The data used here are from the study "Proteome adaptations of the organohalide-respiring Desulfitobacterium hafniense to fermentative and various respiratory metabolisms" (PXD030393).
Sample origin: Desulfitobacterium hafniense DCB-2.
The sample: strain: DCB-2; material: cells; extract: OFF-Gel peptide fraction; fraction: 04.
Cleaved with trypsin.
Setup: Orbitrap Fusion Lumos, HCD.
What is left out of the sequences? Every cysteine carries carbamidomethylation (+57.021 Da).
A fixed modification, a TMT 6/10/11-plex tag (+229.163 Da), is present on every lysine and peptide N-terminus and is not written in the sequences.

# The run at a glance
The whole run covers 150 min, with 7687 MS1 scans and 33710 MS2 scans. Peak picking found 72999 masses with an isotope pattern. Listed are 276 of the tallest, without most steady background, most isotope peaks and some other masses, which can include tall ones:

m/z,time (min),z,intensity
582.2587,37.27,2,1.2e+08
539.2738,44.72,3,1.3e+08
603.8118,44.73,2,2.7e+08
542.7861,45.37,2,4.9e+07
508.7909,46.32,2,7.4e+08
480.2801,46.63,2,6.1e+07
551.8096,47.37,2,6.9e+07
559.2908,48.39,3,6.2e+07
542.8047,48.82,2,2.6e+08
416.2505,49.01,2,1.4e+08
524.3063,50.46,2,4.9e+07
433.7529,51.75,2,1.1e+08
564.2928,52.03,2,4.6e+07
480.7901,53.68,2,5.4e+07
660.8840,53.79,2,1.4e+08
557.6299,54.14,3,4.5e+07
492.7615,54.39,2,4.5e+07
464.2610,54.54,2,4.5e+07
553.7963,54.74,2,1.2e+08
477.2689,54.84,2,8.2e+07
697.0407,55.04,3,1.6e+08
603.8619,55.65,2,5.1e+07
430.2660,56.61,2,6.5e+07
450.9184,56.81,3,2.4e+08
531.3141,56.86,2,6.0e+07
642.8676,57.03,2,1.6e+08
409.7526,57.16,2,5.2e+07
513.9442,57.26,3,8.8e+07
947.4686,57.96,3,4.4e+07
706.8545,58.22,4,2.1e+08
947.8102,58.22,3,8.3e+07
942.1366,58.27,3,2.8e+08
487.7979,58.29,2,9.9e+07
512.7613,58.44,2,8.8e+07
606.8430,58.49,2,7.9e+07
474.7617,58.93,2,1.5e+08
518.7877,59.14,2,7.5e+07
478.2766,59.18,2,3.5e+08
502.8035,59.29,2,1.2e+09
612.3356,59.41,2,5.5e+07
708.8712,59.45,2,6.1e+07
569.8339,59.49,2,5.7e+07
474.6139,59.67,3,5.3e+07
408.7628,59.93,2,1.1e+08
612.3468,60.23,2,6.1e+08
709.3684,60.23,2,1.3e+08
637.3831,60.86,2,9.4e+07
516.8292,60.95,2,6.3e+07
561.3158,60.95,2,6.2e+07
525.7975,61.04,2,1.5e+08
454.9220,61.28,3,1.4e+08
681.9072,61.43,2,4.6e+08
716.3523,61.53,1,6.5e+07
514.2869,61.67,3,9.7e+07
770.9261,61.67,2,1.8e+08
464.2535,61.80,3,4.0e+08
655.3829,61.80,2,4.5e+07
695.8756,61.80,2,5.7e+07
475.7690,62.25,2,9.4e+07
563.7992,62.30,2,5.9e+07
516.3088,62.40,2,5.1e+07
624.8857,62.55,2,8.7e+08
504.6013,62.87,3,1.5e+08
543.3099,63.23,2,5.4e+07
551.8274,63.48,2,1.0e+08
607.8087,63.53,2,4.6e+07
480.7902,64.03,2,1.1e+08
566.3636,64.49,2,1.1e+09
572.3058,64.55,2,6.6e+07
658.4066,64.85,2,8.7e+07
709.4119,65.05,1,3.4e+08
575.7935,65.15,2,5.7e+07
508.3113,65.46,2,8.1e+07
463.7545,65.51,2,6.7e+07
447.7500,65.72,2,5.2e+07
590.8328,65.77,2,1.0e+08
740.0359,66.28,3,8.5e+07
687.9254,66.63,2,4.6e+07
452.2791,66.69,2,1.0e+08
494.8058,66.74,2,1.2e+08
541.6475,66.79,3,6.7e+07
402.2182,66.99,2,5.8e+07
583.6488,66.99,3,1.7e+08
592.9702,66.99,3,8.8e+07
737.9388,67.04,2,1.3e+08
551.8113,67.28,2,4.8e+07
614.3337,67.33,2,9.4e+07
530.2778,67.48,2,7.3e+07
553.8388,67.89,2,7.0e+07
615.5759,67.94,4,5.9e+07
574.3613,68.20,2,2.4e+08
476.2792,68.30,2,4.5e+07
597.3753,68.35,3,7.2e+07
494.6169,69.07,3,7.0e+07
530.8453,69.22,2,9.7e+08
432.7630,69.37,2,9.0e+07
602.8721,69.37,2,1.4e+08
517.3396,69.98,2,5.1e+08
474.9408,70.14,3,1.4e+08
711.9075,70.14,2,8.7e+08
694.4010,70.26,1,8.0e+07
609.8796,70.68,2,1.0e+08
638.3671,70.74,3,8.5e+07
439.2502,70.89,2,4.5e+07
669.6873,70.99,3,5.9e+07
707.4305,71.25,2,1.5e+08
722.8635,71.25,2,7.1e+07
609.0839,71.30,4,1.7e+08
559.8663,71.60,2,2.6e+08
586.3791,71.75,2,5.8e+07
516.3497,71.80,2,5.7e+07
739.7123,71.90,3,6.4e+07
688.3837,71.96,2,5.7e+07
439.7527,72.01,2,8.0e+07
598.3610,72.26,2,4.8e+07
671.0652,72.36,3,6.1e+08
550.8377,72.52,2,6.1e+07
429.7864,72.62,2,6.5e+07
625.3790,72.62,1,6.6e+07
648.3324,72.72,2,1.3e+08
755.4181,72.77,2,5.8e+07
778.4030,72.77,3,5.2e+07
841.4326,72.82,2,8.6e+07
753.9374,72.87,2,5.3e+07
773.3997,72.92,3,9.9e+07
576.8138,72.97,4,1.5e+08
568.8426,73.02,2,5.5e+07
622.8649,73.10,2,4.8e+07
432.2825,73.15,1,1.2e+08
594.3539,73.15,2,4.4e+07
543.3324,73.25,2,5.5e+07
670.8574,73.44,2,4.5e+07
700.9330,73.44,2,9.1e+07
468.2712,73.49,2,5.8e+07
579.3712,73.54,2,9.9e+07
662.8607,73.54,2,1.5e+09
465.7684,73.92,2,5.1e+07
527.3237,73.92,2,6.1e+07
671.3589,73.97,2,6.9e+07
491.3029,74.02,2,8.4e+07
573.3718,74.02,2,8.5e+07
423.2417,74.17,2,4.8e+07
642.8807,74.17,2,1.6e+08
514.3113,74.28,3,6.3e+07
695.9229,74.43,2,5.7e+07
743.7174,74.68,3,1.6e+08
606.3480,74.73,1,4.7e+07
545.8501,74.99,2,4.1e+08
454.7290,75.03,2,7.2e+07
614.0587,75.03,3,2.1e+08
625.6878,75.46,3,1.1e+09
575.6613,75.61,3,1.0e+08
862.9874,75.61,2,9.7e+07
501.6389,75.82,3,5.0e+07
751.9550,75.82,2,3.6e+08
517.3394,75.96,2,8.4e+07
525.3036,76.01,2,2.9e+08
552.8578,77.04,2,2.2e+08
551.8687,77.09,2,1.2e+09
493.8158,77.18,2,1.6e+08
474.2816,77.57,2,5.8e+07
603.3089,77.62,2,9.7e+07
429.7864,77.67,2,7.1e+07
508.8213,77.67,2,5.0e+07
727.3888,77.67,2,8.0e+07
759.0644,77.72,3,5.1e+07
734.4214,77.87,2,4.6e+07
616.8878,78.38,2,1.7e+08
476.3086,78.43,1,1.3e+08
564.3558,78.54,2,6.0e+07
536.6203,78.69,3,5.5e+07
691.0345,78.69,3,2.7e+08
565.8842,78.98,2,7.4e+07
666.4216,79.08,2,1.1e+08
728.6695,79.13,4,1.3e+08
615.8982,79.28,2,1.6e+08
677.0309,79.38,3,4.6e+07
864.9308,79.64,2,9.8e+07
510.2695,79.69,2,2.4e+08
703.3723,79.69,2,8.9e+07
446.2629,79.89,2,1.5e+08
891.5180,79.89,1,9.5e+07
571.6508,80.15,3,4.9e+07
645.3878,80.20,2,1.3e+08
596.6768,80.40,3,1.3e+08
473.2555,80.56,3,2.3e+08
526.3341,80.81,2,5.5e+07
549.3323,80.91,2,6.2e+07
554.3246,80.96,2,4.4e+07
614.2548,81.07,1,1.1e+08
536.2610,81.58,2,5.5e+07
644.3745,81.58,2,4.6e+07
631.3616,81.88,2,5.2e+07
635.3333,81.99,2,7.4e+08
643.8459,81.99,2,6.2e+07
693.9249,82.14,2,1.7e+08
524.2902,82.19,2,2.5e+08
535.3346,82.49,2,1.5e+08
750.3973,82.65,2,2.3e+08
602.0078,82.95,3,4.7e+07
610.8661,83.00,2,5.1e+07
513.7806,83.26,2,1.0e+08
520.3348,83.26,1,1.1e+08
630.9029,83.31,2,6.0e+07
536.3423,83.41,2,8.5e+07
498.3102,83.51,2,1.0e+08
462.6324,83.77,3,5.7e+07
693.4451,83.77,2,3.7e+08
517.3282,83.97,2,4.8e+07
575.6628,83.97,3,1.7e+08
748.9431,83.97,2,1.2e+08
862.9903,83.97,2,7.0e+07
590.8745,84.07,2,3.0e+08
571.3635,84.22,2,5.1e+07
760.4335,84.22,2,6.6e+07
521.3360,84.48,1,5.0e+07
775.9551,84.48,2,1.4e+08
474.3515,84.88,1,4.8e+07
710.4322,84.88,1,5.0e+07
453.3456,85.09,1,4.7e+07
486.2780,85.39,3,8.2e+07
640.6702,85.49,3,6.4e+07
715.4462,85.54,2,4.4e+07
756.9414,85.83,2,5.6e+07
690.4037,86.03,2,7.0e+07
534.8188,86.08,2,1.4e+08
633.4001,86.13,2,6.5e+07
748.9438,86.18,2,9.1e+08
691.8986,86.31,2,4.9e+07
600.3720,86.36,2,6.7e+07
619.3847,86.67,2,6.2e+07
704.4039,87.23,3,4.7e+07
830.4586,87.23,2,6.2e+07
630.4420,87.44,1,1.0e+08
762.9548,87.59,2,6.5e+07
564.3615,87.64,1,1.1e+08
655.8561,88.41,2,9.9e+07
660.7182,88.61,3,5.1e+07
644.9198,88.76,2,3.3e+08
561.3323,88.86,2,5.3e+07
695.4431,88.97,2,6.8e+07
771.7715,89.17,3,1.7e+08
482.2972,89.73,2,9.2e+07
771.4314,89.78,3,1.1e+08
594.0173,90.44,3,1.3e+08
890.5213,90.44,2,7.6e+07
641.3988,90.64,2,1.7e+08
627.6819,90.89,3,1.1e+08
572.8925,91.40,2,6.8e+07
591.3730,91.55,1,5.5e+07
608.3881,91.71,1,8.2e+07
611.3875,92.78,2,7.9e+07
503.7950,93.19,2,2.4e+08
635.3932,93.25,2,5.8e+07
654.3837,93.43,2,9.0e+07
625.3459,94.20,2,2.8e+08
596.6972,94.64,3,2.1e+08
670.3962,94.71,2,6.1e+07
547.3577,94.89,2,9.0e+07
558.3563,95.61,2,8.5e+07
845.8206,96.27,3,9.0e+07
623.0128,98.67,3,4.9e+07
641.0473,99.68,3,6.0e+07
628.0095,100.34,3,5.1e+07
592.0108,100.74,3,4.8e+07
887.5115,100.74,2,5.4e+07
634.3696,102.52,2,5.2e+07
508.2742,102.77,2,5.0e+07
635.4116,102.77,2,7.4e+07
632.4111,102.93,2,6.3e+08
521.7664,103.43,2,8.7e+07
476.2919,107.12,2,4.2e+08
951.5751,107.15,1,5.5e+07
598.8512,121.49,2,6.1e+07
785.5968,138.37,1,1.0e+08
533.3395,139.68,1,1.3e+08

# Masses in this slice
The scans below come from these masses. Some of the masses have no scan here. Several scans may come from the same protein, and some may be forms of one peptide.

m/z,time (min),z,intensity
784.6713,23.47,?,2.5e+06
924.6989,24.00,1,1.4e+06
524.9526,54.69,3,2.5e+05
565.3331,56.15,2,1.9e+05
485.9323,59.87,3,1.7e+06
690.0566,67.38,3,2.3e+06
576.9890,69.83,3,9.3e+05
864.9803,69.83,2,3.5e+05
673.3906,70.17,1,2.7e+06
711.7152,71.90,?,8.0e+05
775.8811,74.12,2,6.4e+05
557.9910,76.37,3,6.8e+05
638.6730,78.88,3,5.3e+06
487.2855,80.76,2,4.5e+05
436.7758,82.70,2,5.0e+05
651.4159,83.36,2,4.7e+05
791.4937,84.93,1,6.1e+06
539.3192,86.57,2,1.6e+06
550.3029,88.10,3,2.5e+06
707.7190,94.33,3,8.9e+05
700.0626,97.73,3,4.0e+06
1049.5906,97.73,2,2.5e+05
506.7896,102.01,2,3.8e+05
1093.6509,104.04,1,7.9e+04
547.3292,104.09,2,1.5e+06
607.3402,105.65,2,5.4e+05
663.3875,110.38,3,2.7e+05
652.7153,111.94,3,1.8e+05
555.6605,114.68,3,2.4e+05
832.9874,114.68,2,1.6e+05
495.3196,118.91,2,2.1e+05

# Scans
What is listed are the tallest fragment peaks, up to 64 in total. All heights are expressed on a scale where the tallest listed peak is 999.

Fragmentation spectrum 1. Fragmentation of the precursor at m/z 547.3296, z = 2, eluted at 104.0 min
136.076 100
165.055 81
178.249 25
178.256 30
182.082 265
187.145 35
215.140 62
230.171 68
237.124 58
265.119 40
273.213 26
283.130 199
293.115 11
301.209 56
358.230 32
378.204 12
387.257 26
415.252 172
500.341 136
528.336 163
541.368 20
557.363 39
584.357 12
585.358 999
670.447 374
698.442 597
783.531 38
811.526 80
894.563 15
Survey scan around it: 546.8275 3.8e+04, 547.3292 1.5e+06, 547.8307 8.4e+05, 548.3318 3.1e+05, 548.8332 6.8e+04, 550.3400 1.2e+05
Fragment matches: y1 +Y = 182.082, y2 +T = 283.130, b1 +A = 301.209, b2 +G = 358.230, b3 +G = 415.252, b4 +I = 528.336, b5 +G = 585.358, b6 +L = 698.442, b7 +I = 811.526, y2-H2O = 265.119, y3-H2O = 378.204, b8-H2O = 894.563, a1 = 273.213, a3 = 387.257, a4 = 500.341, a5 = 557.363, a6 = 670.447, a7 = 783.531, internal IT-CO = 187.145, internal IT = 215.140, imm(Y) = 136.076, tag ion = 230.171
Candidate sequences:
- AGGIGLITY - 99%
From: DNA topoisomerase 1 (topA, B8FRH3)

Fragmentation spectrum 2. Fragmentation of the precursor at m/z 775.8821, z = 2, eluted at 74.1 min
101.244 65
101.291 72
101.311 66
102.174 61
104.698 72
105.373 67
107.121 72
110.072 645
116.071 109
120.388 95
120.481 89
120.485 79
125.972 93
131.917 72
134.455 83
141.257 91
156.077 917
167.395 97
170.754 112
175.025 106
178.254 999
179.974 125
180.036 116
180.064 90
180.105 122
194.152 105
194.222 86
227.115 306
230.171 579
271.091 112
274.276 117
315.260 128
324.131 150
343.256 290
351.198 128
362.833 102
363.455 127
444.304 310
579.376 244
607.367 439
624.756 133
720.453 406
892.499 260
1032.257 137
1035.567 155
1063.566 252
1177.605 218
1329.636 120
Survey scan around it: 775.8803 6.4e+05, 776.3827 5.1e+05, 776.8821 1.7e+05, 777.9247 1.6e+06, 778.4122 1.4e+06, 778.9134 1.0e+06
Fragment matches: y1 +H = 156.077, y2 +A = 227.115, b1 +L = 343.256, b2 +T = 444.304, b3 +Y = 607.367, b4 +I = 720.453, b6 +GD = 892.499, b8 +GN = 1063.566, b9 +N = 1177.605, a1 = 315.260, a3 = 579.376, a8 = 1035.567, imm(H) = 110.072, tag ion = 230.171
Candidate sequences:
- LTYIGDGNNM[Oxidation]AH - 99%
From: Ornithine carbamoyltransferase (Dhaf_0794, B8FWX1)

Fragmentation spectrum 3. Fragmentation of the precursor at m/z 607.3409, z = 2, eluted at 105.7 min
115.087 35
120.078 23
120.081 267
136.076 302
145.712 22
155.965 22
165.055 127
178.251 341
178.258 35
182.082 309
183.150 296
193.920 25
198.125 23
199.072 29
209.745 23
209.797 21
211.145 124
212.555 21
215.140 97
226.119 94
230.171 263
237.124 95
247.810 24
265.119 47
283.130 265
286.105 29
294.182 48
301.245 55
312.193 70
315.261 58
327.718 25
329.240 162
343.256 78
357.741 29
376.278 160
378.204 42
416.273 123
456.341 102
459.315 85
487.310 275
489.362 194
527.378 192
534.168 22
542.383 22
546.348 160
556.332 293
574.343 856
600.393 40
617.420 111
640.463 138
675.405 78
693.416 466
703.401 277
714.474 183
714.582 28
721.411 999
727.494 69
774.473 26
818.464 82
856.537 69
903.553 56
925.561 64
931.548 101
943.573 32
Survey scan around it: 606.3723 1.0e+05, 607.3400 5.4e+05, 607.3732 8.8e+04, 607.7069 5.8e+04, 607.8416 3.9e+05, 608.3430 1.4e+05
Fragment matches: y1 +Y = 182.082, y2 +T = 283.130, b1 +V = 329.240, b2 +S = 416.273, b3 +A = 487.310, b4 +S = 574.343, b5 +F = 721.411, b6 +P = 818.464, b7 +I = 931.548, y2-H2O = 265.119, y3-H2O = 378.204, b4-H2O = 556.332, b5-H2O = 703.401, a1 = 301.245, a3 = 459.315, a4 = 546.348, a5 = 693.416, a7 = 903.553, internal PI-CO = 183.150, internal PI = 211.145, internal IT = 215.140, internal PIT-H2O = 294.182, internal PIT = 312.193, imm(F) = 120.081, imm(Y) = 136.076, tag ion = 230.171
Candidate sequences:
- VSASFPITY - 99%
From: Type IV pilus assembly PilZ (Dhaf_4131, B8FTP8)

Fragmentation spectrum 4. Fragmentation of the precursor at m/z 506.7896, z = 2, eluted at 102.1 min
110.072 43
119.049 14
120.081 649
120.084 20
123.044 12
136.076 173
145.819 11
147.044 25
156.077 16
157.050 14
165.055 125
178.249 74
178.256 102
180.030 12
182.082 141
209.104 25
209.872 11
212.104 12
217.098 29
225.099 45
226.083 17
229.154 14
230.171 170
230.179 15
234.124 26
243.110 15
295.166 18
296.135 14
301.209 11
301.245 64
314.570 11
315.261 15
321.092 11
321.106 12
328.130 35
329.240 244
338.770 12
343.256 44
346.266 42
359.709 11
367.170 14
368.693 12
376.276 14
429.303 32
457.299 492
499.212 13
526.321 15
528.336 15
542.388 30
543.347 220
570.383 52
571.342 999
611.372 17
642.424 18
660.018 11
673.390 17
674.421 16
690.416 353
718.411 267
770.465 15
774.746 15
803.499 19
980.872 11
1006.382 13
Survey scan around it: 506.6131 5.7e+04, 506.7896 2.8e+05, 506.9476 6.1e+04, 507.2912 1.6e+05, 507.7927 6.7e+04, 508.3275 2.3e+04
Fragment matches: no assignments
Candidate sequences: unidentified

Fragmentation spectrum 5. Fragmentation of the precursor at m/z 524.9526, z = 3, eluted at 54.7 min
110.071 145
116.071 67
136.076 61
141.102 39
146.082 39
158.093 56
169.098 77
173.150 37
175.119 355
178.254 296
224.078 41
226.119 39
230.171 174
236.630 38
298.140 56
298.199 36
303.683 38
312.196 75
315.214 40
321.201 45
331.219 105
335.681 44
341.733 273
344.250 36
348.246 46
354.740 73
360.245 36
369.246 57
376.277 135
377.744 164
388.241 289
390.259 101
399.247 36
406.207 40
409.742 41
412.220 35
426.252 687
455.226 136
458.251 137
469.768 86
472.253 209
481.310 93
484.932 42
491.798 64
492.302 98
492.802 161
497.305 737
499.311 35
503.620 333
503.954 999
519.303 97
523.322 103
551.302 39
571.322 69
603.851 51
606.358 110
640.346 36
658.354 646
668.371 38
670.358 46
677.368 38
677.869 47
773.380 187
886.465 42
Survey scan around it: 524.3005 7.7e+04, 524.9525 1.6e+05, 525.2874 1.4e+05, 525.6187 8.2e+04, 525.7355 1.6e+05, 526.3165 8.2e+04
Fragment matches: y1 +R = 175.119, y4 +PAE = 472.253, y4^2+ = 236.630, y5 +V = 571.322, y6 +S = 658.354, y7 +N[Deamidated] = 773.380, y8 +I = 886.465, b6^2+ = 458.251, b8^2+ +SV = 551.302, y1-NH3 = 158.093, y4-NH3 = 455.226, y6-H2O = 640.346, b3-NH3 = 523.322, b4-NH3 = 670.358, b4-NH3^2+ = 335.681, prec-CH4SO^3+ = 503.620, internal PAE = 298.140, tag ion = 230.171
Candidate sequences:
- RPGM[Oxidation]IN[Deamidated]SVPAER - 65%
- RP[Oxidation]GMIN[Deamidated]SVPAER - 30%
The fragments leave the site open.
From: Dihydropteroate synthase DHPS (Dhaf_2792, B8FX97)

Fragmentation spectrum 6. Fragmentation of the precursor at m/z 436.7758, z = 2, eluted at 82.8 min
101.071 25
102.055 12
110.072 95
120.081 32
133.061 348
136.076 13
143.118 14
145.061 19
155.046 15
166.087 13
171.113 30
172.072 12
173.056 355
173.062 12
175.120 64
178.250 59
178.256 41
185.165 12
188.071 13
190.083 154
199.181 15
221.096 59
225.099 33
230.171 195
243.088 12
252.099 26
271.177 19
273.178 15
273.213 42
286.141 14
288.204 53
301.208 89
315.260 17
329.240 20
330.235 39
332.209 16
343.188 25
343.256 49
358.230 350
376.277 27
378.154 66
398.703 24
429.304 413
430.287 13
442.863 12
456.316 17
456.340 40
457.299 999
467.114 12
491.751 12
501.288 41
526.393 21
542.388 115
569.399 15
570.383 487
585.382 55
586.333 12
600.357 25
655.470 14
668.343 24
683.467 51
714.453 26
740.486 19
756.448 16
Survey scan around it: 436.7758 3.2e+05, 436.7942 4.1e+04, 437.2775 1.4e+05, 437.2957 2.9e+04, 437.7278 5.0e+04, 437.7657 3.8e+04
Fragment matches: y1 +N = 133.061, y2 +G = 190.083, b1 +A = 301.208, b2 +G = 358.230, b3 +V = 457.299, b4 +I = 570.383, b5 +L = 683.467, b6 +G = 740.486, y2-H2O = 172.072, y2-NH3 = 173.056, y3-NH3 = 286.141, a1 = 273.213, a2 = 330.235, a3 = 429.304, a4 = 542.388, a5 = 655.470, internal LG-CO = 143.118, internal LG = 171.113, tag ion = 230.171
Candidate sequences:
- AGVILGN - 98%
From: Lysine 2,3-aminomutase YodO family protein (Dhaf_1337, B8G275)

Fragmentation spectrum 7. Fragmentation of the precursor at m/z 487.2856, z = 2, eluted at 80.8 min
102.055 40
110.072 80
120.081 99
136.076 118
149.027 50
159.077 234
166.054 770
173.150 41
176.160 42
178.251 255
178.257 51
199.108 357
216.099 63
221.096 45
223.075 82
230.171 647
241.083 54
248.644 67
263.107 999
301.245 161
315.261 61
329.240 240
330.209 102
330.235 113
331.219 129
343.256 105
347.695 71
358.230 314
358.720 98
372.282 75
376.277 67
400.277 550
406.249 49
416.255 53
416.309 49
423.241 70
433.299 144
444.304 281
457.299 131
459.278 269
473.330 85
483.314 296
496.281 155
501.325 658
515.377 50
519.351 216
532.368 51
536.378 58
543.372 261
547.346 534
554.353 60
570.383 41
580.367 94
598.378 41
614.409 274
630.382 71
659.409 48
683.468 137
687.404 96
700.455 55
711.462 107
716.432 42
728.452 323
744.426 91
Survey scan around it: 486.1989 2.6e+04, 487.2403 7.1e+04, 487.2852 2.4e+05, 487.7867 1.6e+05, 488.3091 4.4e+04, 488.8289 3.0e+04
Fragment matches: y1 +M[Oxidation] = 166.054, y2 +P = 263.107, b1 +V = 329.240, b2 +A = 400.277, b3 +T = 501.325, b4 +P = 598.378, b5 +I = 711.462, y1-CH4SO = 102.055, y2-CH4SO = 199.108, b3-H2O = 483.314, b4-H2O = 580.367, a1 = 301.245, a2 = 372.282, a3 = 473.330, a4 = 570.383, a5 = 683.468, tag ion = 230.171
Candidate sequences:
- VATPIPM[Oxidation] - 99%
From: Type IV pilus assembly PilZ (Dhaf_4131, B8FTP8)

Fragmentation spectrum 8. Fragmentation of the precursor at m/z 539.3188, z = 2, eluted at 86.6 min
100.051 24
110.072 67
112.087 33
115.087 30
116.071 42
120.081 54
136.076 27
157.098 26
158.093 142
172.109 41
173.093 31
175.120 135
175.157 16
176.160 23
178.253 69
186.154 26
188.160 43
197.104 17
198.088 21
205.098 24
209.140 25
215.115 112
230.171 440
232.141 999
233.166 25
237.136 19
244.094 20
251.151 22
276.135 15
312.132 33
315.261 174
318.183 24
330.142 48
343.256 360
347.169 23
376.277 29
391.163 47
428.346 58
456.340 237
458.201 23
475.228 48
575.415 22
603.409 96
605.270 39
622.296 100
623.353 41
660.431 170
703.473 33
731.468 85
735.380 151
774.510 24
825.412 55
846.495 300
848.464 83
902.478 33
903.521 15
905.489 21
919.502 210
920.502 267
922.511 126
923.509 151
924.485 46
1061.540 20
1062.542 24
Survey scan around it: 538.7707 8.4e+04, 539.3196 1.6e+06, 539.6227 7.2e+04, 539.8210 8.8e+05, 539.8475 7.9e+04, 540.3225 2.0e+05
Fragment matches: y1 +R = 175.120, y2 +G = 232.141, y3 +D = 347.169, y5 +GA = 475.228, y6 +F = 622.296, y7 +I = 735.380, b1 +L = 343.256, b2 +I = 456.340, b3 +F = 603.409, b4 +G = 660.431, b5 +A = 731.468, b6 +D = 846.495, b7 +G = 903.521, y1-NH3 = 158.093, y2-NH3 = 215.115, y3-NH3 = 330.142, y5-NH3 = 458.201, y6-NH3 = 605.270, a1 = 315.261, a2 = 428.346, a3 = 575.415, a5 = 703.473, internal FG = 205.098, internal GAD = 244.094, internal FGA = 276.135, internal IFG = 318.183, internal FGAD = 391.163, imm(R-NH3) = 112.087, imm(F) = 120.081, tag ion = 230.171
Candidate sequences:
- LIFGADGR - 99%
From: FAD-dependent pyridine nucleotide-disulphide oxidoreductase (Dhaf_1505, B8FP32)

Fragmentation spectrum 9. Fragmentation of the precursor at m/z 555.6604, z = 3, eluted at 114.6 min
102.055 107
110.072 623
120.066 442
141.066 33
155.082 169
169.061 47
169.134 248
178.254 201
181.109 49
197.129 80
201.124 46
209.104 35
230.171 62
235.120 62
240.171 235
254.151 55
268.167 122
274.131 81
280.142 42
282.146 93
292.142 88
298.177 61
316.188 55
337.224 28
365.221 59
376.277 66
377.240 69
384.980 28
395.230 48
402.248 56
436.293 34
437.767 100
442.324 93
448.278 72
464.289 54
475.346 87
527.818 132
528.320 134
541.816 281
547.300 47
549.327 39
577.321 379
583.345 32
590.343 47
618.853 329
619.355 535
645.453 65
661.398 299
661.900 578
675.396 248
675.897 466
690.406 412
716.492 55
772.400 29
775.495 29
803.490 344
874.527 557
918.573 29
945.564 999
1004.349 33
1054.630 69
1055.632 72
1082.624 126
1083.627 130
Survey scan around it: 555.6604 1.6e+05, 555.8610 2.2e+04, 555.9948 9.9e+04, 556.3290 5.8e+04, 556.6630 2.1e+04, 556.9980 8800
Fragment matches: y1 +T = 120.066, y3 +PV = 316.188, y6 +PGL = 583.345, b1 +F = 377.240, b2 +A = 448.278, b3 +E = 577.321, b4 +L = 690.406, b5 +L = 803.490, b6 +A = 874.527, b7 +A = 945.564, b8 +H = 1082.624, b8^2+ = 541.816, b9^2+ +P = 590.343, b10^2+ +G = 618.853, b11^2+ +L = 675.396, y1-H2O = 102.055, y2-H2O = 201.124, y3-H2O = 298.177, a3 = 549.327, a5 = 775.495, a8 = 1054.630, internal PG = 155.082, internal PV-CO = 169.134, internal AH-CO = 181.109, internal PV = 197.129, internal AH = 209.104, internal HP = 235.120, internal PGL = 268.167, internal AAH = 280.142, internal HPG = 292.142, internal PGLP = 365.221, internal PGLPV = 464.289, imm(H) = 110.072, tag ion = 230.171, a8 isotope = 1055.632, b8 isotope = 1083.627
Candidate sequences:
- FAELLAAHPGLPVT - 99%
From: Adenosylcobinamide kinase (Dhaf_3286, B8G2F4)

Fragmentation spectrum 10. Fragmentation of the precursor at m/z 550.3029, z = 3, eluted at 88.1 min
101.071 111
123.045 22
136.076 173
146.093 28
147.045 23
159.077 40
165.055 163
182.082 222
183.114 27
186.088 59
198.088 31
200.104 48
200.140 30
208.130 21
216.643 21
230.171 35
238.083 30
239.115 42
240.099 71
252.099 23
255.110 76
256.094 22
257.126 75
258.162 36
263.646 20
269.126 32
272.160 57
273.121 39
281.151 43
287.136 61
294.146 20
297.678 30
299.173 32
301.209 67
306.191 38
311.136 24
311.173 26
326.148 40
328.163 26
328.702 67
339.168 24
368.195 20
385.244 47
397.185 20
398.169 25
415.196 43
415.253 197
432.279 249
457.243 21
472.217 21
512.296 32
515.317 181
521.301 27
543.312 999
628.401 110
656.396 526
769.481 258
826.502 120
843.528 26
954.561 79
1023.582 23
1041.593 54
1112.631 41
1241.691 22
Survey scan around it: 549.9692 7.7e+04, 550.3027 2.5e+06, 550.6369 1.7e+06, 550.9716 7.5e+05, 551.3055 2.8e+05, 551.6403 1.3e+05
Fragment matches: y1 +Y = 182.082, y2 +V = 281.151, b1 +A = 301.209, b2 +N = 415.253, b3 +Q = 543.312, b4 +I = 656.396, b5 +L = 769.481, b6 +G = 826.502, b7 +Q = 954.561, b8 +S = 1041.593, b9 +A = 1112.631, b8-H2O = 1023.582, a3 = 515.317, a4 = 628.401, internal SA = 159.077, internal GQ = 186.088, internal AQ = 200.104, internal GQS-H2O = 255.110, internal QQ = 257.126, internal QSA-H2O = 269.126, internal GQS = 273.121, internal QSA = 287.136, internal LGQ = 299.173, internal AQQ = 328.163, internal QSAQ = 415.196, imm(Q) = 101.071, imm(Y) = 136.076, tag ion = 230.171
Candidate sequences:
- ANQILGQSAQQVY - 99%
From: Adenosylcobinamide kinase (Dhaf_3286, B8G2F4)

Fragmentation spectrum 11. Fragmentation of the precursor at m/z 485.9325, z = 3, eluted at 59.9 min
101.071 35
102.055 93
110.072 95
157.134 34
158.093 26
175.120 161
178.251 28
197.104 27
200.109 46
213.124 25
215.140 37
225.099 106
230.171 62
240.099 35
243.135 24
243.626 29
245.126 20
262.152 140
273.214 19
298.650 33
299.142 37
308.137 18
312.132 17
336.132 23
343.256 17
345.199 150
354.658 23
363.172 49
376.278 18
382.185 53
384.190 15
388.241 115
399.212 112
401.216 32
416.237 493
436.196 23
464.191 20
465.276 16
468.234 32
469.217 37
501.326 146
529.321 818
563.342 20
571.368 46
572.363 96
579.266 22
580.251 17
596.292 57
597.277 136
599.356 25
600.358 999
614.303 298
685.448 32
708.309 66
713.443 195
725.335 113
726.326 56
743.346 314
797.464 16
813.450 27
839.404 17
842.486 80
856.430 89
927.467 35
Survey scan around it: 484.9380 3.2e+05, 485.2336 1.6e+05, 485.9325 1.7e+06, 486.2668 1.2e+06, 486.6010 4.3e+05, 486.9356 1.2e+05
Fragment matches: y1 +R = 175.120, y2 +S = 262.152, y3 +H = 399.212, y3^2+ = 200.109, y4^2+ +S = 243.626, y5 +Q = 614.303, y6 +E = 743.346, y7 +L = 856.430, y8 +A = 927.467, b1 +D = 345.199, b2 +A = 416.237, b3 +L = 529.321, b4 +A = 600.358, b5 +L = 713.443, b6 +E = 842.486, y1-NH3 = 158.093, y2-NH3 = 245.126, y3-NH3 = 382.185, y4-H2O = 468.234, y4-NH3 = 469.217, y5-H2O = 596.292, y5-NH3 = 597.277, y5-H2O^2+ = 298.650, y5-NH3^2+ = 299.142, y6-H2O = 725.335, y6-NH3 = 726.326, y6-H2O^2+ = 363.172, y7-NH3 = 839.404, a2 = 388.241, a3 = 501.326, a4 = 572.363, a5 = 685.448, internal SH-CO = 197.104, internal LE-CO = 215.140, internal SH = 225.099, internal LE = 243.135, internal SHS = 312.132, imm(Q) = 101.071, imm(E) = 102.055, imm(H) = 110.072, tag ion = 230.171
Candidate sequences:
- DALALEQSHSR - 99%
From: Efflux transporter, RND family, MFP subunit (Dhaf_4678, B8FXS4)

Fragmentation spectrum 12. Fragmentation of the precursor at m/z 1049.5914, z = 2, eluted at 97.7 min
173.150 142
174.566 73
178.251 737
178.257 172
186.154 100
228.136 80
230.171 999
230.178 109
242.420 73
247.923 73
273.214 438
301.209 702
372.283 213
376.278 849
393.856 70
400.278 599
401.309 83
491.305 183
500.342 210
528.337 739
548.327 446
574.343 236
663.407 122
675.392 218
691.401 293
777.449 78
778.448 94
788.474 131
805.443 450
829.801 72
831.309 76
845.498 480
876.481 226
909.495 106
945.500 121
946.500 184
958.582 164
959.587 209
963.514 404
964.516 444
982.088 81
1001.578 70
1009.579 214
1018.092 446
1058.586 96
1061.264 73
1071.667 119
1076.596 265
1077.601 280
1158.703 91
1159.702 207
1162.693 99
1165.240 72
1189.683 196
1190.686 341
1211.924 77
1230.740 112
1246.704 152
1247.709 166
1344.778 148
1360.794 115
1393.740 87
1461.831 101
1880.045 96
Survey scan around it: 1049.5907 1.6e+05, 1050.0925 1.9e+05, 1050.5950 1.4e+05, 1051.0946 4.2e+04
Fragment matches: y1 +K = 376.278, y2 +D = 491.305, y6 = 909.495, b1 +A = 301.209, b2 +V = 400.278, b3 +Q = 528.337, b4 +Y = 691.401, b5 +N = 805.443, b6 +A = 876.481, b7 +S = 963.514, b8 +L = 1076.596, b9 +I = 1189.683, b10 +G = 1246.704, y3-CH4SO = 574.343, y4-CH4SO = 675.392, y5-CH4SO = 788.474, y6-CH4SO = 845.498, y7-CH4SO = 958.582, y8-CH4SO = 1071.667, y9-CH4SO = 1158.703, b7-H2O = 945.500, b8-H2O = 1058.586, a1 = 273.214, a2 = 372.283, a3 = 500.342, a4 = 663.407, a5 = 777.449, internal VQ = 228.136, tag ion = 230.171, b7 isotope = 964.516, b8 isotope = 1077.601, b10 isotope = 1247.709
Candidate sequences:
- AVQYNASLIGLTM[Oxidation]DK - 99%
From: Dihydropteroate synthase DHPS (Dhaf_2792, B8FX97)

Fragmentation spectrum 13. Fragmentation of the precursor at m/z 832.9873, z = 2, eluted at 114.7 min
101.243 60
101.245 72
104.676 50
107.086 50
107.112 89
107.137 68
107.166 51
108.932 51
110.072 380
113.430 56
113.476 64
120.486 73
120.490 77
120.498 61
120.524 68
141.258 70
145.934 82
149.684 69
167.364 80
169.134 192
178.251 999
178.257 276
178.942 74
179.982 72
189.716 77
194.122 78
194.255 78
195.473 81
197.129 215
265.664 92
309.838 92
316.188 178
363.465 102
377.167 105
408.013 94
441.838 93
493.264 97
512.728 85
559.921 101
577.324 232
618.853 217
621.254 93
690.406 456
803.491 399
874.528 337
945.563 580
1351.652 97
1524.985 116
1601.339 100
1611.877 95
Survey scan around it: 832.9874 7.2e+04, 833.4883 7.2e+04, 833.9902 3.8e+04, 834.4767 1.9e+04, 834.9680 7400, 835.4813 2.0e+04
Same neutral mass as scan 9, in a different charge state and at about the same time. The peaks in common include that scan's b3, b4, b5, b6, b7, b10^2+ and y3.
Fragment matches: y3 +PVT = 316.188, b3 +FAE = 577.324, b4 +L = 690.406, b5 +L = 803.491, b6 +A = 874.528, b7 +A = 945.563, b10^2+ +HPG = 618.853, imm(H) = 110.072
Candidate sequences:
- FAELLAAHPGLPVT - 99%
From: Adenosylcobinamide kinase (Dhaf_3286, B8G2F4)

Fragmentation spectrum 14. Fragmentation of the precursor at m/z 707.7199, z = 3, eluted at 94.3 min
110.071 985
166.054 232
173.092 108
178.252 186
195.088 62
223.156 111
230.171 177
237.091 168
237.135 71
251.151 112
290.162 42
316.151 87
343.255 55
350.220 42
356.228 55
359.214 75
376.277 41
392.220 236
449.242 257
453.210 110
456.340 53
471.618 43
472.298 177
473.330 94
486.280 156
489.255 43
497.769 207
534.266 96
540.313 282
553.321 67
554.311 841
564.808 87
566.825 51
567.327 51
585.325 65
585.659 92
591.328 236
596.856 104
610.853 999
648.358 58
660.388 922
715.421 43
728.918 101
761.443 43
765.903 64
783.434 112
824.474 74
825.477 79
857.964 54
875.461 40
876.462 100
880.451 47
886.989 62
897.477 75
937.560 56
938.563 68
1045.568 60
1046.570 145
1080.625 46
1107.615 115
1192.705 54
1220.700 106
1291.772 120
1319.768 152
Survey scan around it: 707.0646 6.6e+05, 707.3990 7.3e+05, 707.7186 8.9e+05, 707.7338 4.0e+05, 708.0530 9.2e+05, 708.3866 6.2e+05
Fragment matches: y1 +M[Oxidation] = 166.054, y2 +A = 237.091, b5 = 783.434, b5^2+ = 392.220, b6 +N = 897.477, b6^2+ = 449.242, b7^2+ +P = 497.769, b8 +L = 1107.615, b8^2+ = 554.311, b9 +I = 1220.700, b9^2+ = 610.853, b10 +V = 1319.768, b10^2+ = 660.388, b11^2+ +H = 728.918, y2-CH4SO = 173.092, b6-NH3 = 880.451, b7-NH3^2+ = 489.255, a9 = 1192.705, a10 = 1291.772, internal HI-CO = 223.156, internal VH = 237.135, internal HI = 251.151, internal ISD = 316.151, internal IVH = 350.220, internal HISD = 453.210, imm(H) = 110.071, tag ion = 230.171
Candidate sequences:
- GRPQDNPLIVHISDLAM[Oxidation] - 99%
From: Threonylcarbamoyl-AMP synthase (Dhaf_4831, B8FZ74)

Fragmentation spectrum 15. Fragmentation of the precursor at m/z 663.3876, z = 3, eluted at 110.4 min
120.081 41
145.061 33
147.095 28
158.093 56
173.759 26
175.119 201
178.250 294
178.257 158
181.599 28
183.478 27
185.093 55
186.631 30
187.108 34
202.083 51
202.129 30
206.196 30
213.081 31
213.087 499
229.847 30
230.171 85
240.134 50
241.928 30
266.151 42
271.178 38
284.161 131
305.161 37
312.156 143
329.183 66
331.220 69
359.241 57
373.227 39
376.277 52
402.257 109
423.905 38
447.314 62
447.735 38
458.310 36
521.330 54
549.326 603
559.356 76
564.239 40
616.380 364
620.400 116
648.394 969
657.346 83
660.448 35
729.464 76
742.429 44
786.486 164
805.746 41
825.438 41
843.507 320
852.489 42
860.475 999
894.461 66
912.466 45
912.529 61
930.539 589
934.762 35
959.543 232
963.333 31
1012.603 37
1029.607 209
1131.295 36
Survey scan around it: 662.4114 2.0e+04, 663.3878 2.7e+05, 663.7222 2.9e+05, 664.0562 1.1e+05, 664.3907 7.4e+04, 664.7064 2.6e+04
Fragment matches: y1 +R = 175.119, y3 +AI = 359.241, y4 +V = 458.310, y5 +T = 559.356, y6 +G = 616.380, y7 +L = 729.464, y8 +G = 786.486, y9 +G = 843.507, y10 +S = 930.539, y11 +V = 1029.607, b1 +T = 331.220, b2 +A = 402.257, b3 +F = 549.326, b4 +V = 648.394, b6 +PD = 860.475, b7 +V = 959.543, y1-NH3 = 158.093, y2-NH3 = 271.178, y10-H2O = 912.529, a3 = 521.330, a4 = 620.400, internal SG = 145.061, internal PD-CO = 185.093, internal VS = 187.108, internal SGG = 202.083, internal PD = 213.087, internal VPD = 312.156, internal GLGT = 329.183, imm(F) = 120.081, tag ion = 230.171
Candidate sequences:
- TAFVPDVVSGGLGTVAIR - 99%
From: Threonylcarbamoyl-AMP synthase (Dhaf_4831, B8FZ74)

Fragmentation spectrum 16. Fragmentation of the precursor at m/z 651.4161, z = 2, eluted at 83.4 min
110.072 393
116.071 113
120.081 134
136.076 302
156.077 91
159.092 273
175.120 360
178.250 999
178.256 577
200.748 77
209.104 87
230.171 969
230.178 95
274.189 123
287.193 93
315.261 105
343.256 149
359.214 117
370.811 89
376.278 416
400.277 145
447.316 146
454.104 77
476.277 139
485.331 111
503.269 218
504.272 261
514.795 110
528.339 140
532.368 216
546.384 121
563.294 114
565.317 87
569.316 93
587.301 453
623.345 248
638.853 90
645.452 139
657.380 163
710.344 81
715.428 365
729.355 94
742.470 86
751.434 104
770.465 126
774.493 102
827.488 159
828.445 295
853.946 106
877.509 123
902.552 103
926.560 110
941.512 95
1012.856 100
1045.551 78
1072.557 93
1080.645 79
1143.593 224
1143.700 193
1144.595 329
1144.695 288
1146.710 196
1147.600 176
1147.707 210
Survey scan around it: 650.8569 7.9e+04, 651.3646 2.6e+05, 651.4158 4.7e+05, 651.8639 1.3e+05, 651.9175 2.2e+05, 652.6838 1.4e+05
Fragment matches: y1 +K = 376.278, y3 +GV = 532.368, y4 +L = 645.452, y5 +E = 774.493, y6 +Q = 902.552, b1 +G = 287.193, b2 +L = 400.277, b3 +Q = 528.339, b4 +E = 657.380, b5 +L = 770.465, b6 +G = 827.488, b7 +V = 926.560, a5 = 742.470, tag ion = 230.171
Candidate sequences:
- GLQELGVK - 99%
From: UDP-N-acetylglucosamine 1-carboxyvinyltransferase (murA, B8FT54)

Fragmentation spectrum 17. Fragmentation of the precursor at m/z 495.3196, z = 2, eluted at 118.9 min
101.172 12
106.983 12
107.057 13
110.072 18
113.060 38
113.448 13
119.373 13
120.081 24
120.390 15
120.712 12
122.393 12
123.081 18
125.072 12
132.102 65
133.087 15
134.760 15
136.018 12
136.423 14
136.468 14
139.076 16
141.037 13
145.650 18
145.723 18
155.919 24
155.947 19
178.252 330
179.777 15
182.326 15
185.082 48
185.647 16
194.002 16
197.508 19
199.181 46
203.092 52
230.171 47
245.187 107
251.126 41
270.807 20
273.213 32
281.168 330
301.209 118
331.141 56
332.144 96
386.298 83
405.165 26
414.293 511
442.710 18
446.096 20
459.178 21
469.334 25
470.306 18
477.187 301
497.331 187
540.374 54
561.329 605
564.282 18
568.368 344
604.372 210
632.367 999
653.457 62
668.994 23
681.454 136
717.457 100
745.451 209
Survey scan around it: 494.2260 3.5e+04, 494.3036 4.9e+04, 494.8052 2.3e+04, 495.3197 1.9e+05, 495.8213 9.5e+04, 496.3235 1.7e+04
Fragment matches: y1 +I = 132.102, y2 +L = 245.187, b1 +A = 301.209, b2 +I = 414.293, b3 +M[Oxidation] = 561.329, b4 +A = 632.367, b5 +L = 745.451, b3-CH4SO = 497.331, b4-CH4SO = 568.368, b5-CH4SO = 681.454, a1 = 273.213, a2 = 386.298, a4 = 604.372, a5 = 717.457, tag ion = 230.171
Candidate sequences:
- AIM[Oxidation]ALLI - 99%
From: Ornithine carbamoyltransferase (Dhaf_0794, B8FWX1)

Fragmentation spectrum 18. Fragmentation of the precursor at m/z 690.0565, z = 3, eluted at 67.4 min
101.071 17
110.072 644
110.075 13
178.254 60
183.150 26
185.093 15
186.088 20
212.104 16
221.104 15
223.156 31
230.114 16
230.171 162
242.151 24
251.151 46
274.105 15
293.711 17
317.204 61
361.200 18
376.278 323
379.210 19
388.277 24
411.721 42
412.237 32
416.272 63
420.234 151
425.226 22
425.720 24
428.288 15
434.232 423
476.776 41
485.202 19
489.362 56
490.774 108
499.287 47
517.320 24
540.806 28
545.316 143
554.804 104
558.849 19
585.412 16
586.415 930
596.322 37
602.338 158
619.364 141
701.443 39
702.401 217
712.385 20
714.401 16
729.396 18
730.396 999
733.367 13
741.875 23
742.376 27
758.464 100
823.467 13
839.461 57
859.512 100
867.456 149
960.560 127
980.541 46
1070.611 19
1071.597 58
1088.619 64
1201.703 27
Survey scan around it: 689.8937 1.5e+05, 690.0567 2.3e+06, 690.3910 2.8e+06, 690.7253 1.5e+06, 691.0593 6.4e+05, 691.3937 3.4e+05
Fragment matches: y1 +K = 376.278, y2 +I = 489.362, y3 +P = 586.415, y3^2+ = 293.711, y4 +D = 701.443, y5 +G = 758.464, y6 +T = 859.512, y7 +T = 960.560, y8 +Q = 1088.619, y9 +L = 1201.703, b1 +S = 317.204, b2 +V = 416.272, b3 +E = 545.316, b4 +G = 602.338, b5 +Q = 730.396, b6 +H = 867.456, b6^2+ = 434.232, b7 +L = 980.541, b7^2+ = 490.774, b8^2+ +Q = 554.804, b12^2+ = 741.875, y8-H2O = 1070.611, y8-NH3 = 1071.597, b5-H2O = 712.385, b6-H2O^2+ = 425.226, b6-NH3^2+ = 425.720, b9-H2O^2+ = 596.322, b12-NH3^2+ = 733.367, a2 = 388.277, a3 = 517.320, a5 = 702.401, a6 = 839.461, internal GQ = 186.088, internal QT-H2O = 212.104, internal HL-CO = 223.156, internal QT = 230.114, internal LQ = 242.151, internal HL = 251.151, internal TGD = 274.105, internal QHL = 379.210, imm(Q) = 101.071, imm(H) = 110.072, tag ion = 230.171, b12^2+ isotope = 742.376
Candidate sequences:
- SVEGQHLQTTGDPIK - 99%
From: Efflux transporter, RND family, MFP subunit (Dhaf_4678, B8FXS4)

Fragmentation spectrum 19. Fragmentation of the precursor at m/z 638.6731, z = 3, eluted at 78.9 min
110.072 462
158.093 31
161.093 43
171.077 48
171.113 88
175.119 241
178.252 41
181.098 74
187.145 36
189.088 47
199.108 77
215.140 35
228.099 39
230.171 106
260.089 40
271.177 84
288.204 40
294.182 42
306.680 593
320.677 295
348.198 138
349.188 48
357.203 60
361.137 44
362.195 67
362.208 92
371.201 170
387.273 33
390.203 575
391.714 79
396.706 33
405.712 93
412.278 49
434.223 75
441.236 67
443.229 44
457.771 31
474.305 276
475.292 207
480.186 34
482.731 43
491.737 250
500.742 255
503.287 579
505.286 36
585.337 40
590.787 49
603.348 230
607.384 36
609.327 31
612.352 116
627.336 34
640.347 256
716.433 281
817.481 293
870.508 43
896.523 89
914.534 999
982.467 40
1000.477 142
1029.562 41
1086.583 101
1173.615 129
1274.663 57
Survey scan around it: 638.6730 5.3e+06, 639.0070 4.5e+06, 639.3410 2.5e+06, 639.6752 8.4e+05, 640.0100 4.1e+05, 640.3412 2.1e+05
Fragment matches: y1 +R = 175.119, y2 +I = 288.204, y3 +V = 387.273, y4 +S = 474.305, y5 +E = 603.348, y6 +L = 716.433, y7 +T = 817.481, y8 +P = 914.534, y8^2+ = 457.771, y9 +D = 1029.562, y10 +G = 1086.583, y11 +S = 1173.615, y12 +T = 1274.663, b1 +C = 390.203, b2 +I = 503.287, b3 +H = 640.347, b3^2+ = 320.677, b4^2+ +T = 371.201, b6^2+ +SG = 443.229, b7 +D = 1000.477, b7^2+ = 500.742, y1-NH3 = 158.093, y2-NH3 = 271.177, y5-H2O = 585.337, y8-H2O = 896.523, b4-H2O^2+ = 362.195, b5-H2O^2+ = 405.712, b6-H2O^2+ = 434.223, b7-H2O = 982.467, b7-H2O^2+ = 491.737, b9-H2O^2+ = 590.787, a1 = 362.208, a2 = 475.292, a3 = 612.352, internal TS-CO = 161.093, internal TS-H2O = 171.077, internal PT-CO = 171.113, internal PT-H2O = 181.098, internal TL-CO = 187.145, internal TS = 189.088, internal PT = 199.108, internal TL = 215.140, internal SGD = 260.089, internal TSGD = 361.137, internal PTLE = 441.236, internal PTLESV = 627.336, imm(H) = 110.072, tag ion = 230.171
Candidate sequences:
- CIHTSGDPTLESVIR - 99%
From: Precorrin-8X methylmutase CbiC/CobH (Dhaf_1303, B8G241)

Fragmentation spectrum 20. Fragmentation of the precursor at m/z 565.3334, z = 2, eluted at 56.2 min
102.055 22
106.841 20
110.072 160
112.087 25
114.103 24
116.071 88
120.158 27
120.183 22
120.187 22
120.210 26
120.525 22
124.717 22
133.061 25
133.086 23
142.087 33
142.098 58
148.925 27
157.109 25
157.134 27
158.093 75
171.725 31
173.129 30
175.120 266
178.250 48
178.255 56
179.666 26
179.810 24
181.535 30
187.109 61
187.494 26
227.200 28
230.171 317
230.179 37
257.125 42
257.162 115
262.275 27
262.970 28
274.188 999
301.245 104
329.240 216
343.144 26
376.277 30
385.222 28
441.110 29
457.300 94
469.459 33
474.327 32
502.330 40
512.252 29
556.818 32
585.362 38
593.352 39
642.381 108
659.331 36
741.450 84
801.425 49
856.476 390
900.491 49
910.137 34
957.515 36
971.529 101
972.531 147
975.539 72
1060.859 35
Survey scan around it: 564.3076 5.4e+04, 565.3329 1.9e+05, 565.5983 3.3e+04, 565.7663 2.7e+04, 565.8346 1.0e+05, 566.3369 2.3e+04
Fragment matches: y1 +R = 175.120, y2 +V = 274.188, y7 = 801.425, b1 +V = 329.240, b2 +Q = 457.300, b3 +Q = 585.362, b4 +G = 642.381, b5 +V = 741.450, b6 +D = 856.476, y1-H2O = 157.109, y1-NH3 = 158.093, y2-NH3 = 257.162, a1 = 301.245, prec-NH3^2+ = 556.818, internal QQ = 257.125, imm(R-NH3) = 112.087, tag ion = 230.171
Candidate sequences:
- VQQGVDVR - 99%
From: Cardiolipin synthase (Dhaf_1291, B8G229)

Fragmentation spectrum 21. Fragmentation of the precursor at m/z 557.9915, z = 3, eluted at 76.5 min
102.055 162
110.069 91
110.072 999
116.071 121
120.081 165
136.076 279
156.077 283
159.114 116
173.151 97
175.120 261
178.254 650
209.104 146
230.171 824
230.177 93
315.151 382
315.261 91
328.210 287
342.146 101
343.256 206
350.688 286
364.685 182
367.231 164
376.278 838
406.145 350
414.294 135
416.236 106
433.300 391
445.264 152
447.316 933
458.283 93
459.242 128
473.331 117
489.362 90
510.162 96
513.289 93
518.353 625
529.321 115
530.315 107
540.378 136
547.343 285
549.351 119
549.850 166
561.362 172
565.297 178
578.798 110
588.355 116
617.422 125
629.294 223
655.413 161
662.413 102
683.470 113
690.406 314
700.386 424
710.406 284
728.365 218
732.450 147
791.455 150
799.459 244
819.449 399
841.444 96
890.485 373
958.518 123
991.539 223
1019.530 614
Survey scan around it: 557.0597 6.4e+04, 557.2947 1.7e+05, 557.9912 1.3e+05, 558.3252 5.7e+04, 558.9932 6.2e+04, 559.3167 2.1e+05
Fragment matches: y1 +K = 376.278, y2 +A = 447.316, y4 +GL = 617.422, y5 +D = 732.450, b1 +H = 367.231, b3 +M[Oxidation]D = 629.294, b3^2+ = 315.151, b4 +V = 728.365, b4^2+ = 364.685, b5 +I = 841.444, b3-CH4SO = 565.297, imm(H) = 110.072, tag ion = 230.171
Candidate sequences:
- HM[Oxidation]DVIVDGLAK - 99%
From: Tryptophanase (tnaA, B8FU74)
Looks chimeric with: IAFEEAEHAAK, charge 3, m/z 558.65; its peaks: b2 = 414.294, y3 = 518.353, b3 = 561.362, y4 = 655.413, b4 = 690.406, b5 = 819.449, b6 = 890.485, b7 = 1019.530

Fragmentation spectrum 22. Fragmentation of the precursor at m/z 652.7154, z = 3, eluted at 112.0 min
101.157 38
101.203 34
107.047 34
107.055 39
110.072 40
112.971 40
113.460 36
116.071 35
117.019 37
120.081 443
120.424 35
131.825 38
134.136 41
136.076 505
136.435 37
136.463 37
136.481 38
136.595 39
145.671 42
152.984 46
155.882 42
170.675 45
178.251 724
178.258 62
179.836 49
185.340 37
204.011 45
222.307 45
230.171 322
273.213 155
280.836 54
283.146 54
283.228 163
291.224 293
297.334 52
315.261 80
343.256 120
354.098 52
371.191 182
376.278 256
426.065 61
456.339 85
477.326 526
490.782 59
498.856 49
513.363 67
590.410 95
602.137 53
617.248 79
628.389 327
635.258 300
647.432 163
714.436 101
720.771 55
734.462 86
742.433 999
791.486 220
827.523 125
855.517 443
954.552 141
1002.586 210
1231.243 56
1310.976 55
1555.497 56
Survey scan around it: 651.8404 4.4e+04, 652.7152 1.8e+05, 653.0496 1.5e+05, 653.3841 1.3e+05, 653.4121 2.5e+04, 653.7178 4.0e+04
Fragment matches: y1 +K = 376.278, y2 +T = 477.326, y3 +L = 590.410, y4 +G = 647.432, y5 +S = 734.462, y6 +G = 791.486, y7 +Y = 954.552, b1 +I = 343.256, b2 +L = 456.339, b3 +G = 513.363, b4 +D = 628.389, b5 +N = 742.433, b6 +I = 855.517, b7 +F = 1002.586, a1 = 315.261, a5 = 714.436, a6 = 827.523, imm(F) = 120.081, imm(Y) = 136.076, tag ion = 230.171
Candidate sequences:
- ILGDNIFYGSGLTK - 99%
From: Glucose-1-phosphate thymidylyltransferase (Dhaf_4472, B8FWH6)

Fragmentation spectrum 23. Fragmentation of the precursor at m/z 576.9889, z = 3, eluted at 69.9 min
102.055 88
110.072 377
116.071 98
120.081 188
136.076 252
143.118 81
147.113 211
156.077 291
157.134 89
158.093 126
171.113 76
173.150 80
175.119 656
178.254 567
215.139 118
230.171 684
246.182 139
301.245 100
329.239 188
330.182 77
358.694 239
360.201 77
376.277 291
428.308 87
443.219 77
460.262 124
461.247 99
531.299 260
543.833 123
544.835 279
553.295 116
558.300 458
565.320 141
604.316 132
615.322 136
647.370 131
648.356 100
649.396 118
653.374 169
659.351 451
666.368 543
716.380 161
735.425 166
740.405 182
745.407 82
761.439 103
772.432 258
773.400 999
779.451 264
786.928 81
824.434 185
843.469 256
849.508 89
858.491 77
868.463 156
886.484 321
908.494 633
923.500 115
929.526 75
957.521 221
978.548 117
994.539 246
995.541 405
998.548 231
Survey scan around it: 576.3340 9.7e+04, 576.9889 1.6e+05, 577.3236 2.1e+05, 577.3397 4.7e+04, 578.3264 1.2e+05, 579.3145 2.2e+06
Fragment matches: y1 +R = 175.119, y3 +GQ = 360.201, y4 +T = 461.247, y5 +P = 558.300, y7 +IT = 772.432, y8 +A = 843.469, b2 +ET = 460.262, b3 +A = 531.299, b4 +Q = 659.351, b5 +G = 716.380, b6 +G = 773.400, b7 +L = 886.484, b8 +A = 957.521, y1-NH3 = 158.093, a6 = 745.407, a7 = 858.491, a8 = 929.526, imm(E) = 102.055, tag ion = 230.171
Candidate sequences:
- ETAQGGLAITPTGQR - 99%
From: L-serine dehydratase (Dhaf_3835, B8FS63)

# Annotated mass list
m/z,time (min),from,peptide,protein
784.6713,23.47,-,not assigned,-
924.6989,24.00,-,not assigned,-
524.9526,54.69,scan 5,RPGM[Oxidation]IN[Deamidated]SVPAER (site uncertain),Dihydropteroate synthase DHPS (B8FX97)
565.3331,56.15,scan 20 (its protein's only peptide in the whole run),VQQGVDVR,Cardiolipin synthase (B8G229) (rests on one peptide)
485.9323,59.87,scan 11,DALALEQSHSR,"Efflux transporter, RND family, MFP subunit (B8FXS4)"
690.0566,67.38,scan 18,SVEGQHLQTTGDPIK,"Efflux transporter, RND family, MFP subunit (B8FXS4)"
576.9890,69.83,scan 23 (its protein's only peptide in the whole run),ETAQGGLAITPTGQR,L-serine dehydratase (B8FS63) (rests on one peptide)
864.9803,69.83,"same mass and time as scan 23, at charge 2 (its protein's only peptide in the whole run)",ETAQGGLAITPTGQR,L-serine dehydratase (B8FS63) (rests on one peptide)
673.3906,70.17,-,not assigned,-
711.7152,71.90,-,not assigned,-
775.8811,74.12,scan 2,LTYIGDGNNM[Oxidation]AH,Ornithine carbamoyltransferase (B8FWX1)
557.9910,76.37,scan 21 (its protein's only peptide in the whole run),HM[Oxidation]DVIVDGLAK,tnaA (rests on one peptide)
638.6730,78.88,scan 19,CIHTSGDPTLESVIR,Precorrin-8X methylmutase CbiC/CobH (B8G241)
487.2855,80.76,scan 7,VATPIPM[Oxidation],Type IV pilus assembly PilZ (B8FTP8)
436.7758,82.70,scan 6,AGVILGN,"Lysine 2,3-aminomutase YodO family protein (B8G275)"
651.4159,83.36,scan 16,GLQELGVK,murA
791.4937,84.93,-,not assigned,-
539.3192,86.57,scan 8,LIFGADGR,FAD-dependent pyridine nucleotide-disulphide oxidoreductase (B8FP32)
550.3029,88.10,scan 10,ANQILGQSAQQVY,Adenosylcobinamide kinase (B8G2F4)
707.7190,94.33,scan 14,GRPQDNPLIVHISDLAM[Oxidation],Threonylcarbamoyl-AMP synthase (B8FZ74)
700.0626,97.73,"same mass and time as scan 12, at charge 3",AVQYNASLIGLTM[Oxidation]DK,Dihydropteroate synthase DHPS (B8FX97)
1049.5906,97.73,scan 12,AVQYNASLIGLTM[Oxidation]DK,Dihydropteroate synthase DHPS (B8FX97)
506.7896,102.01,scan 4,not assigned,-
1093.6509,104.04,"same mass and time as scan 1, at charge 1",AGGIGLITY,topA
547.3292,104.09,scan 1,AGGIGLITY,topA
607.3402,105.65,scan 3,VSASFPITY,Type IV pilus assembly PilZ (B8FTP8)
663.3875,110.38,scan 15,TAFVPDVVSGGLGTVAIR,Threonylcarbamoyl-AMP synthase (B8FZ74)
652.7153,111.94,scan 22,ILGDNIFYGSGLTK,Glucose-1-phosphate thymidylyltransferase (B8FWH6)
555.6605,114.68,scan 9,FAELLAAHPGLPVT,Adenosylcobinamide kinase (B8G2F4)
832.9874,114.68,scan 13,FAELLAAHPGLPVT,Adenosylcobinamide kinase (B8G2F4)
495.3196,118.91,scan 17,AIM[Oxidation]ALLI,Ornithine carbamoyltransferase (B8FWX1)

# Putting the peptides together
- Scans 2 and 17: 2 peptides of Ornithine carbamoyltransferase (Dhaf_0794, B8FWX1). These scans cover residues 162-173 and 307-313 of its 313 residues.
- Scans 3 and 7: 2 peptides of Type IV pilus assembly PilZ (Dhaf_4131, B8FTP8). These scans cover residues 79-85 and 105-113 of its 214 residues.
- Scans 5 and 12: 2 peptides of Dihydropteroate synthase DHPS (Dhaf_2792, B8FX97). These scans cover residues 93-104 and 114-128 of its 264 residues.
- Scans 9, 10 and 13: 2 peptides of Adenosylcobinamide kinase (Dhaf_3286, B8G2F4). These scans cover residues 18-31 and 166-178 of its 204 residues.
- Scans 11 and 18: 2 peptides of Efflux transporter, RND family, MFP subunit (Dhaf_4678, B8FXS4). These scans cover residues 135-149 and 165-175 of its 442 residues.
- Scans 14 and 15: 2 peptides of Threonylcarbamoyl-AMP synthase (Dhaf_4831, B8FZ74). These scans cover residues 59-75 and 106-123 of its 348 residues.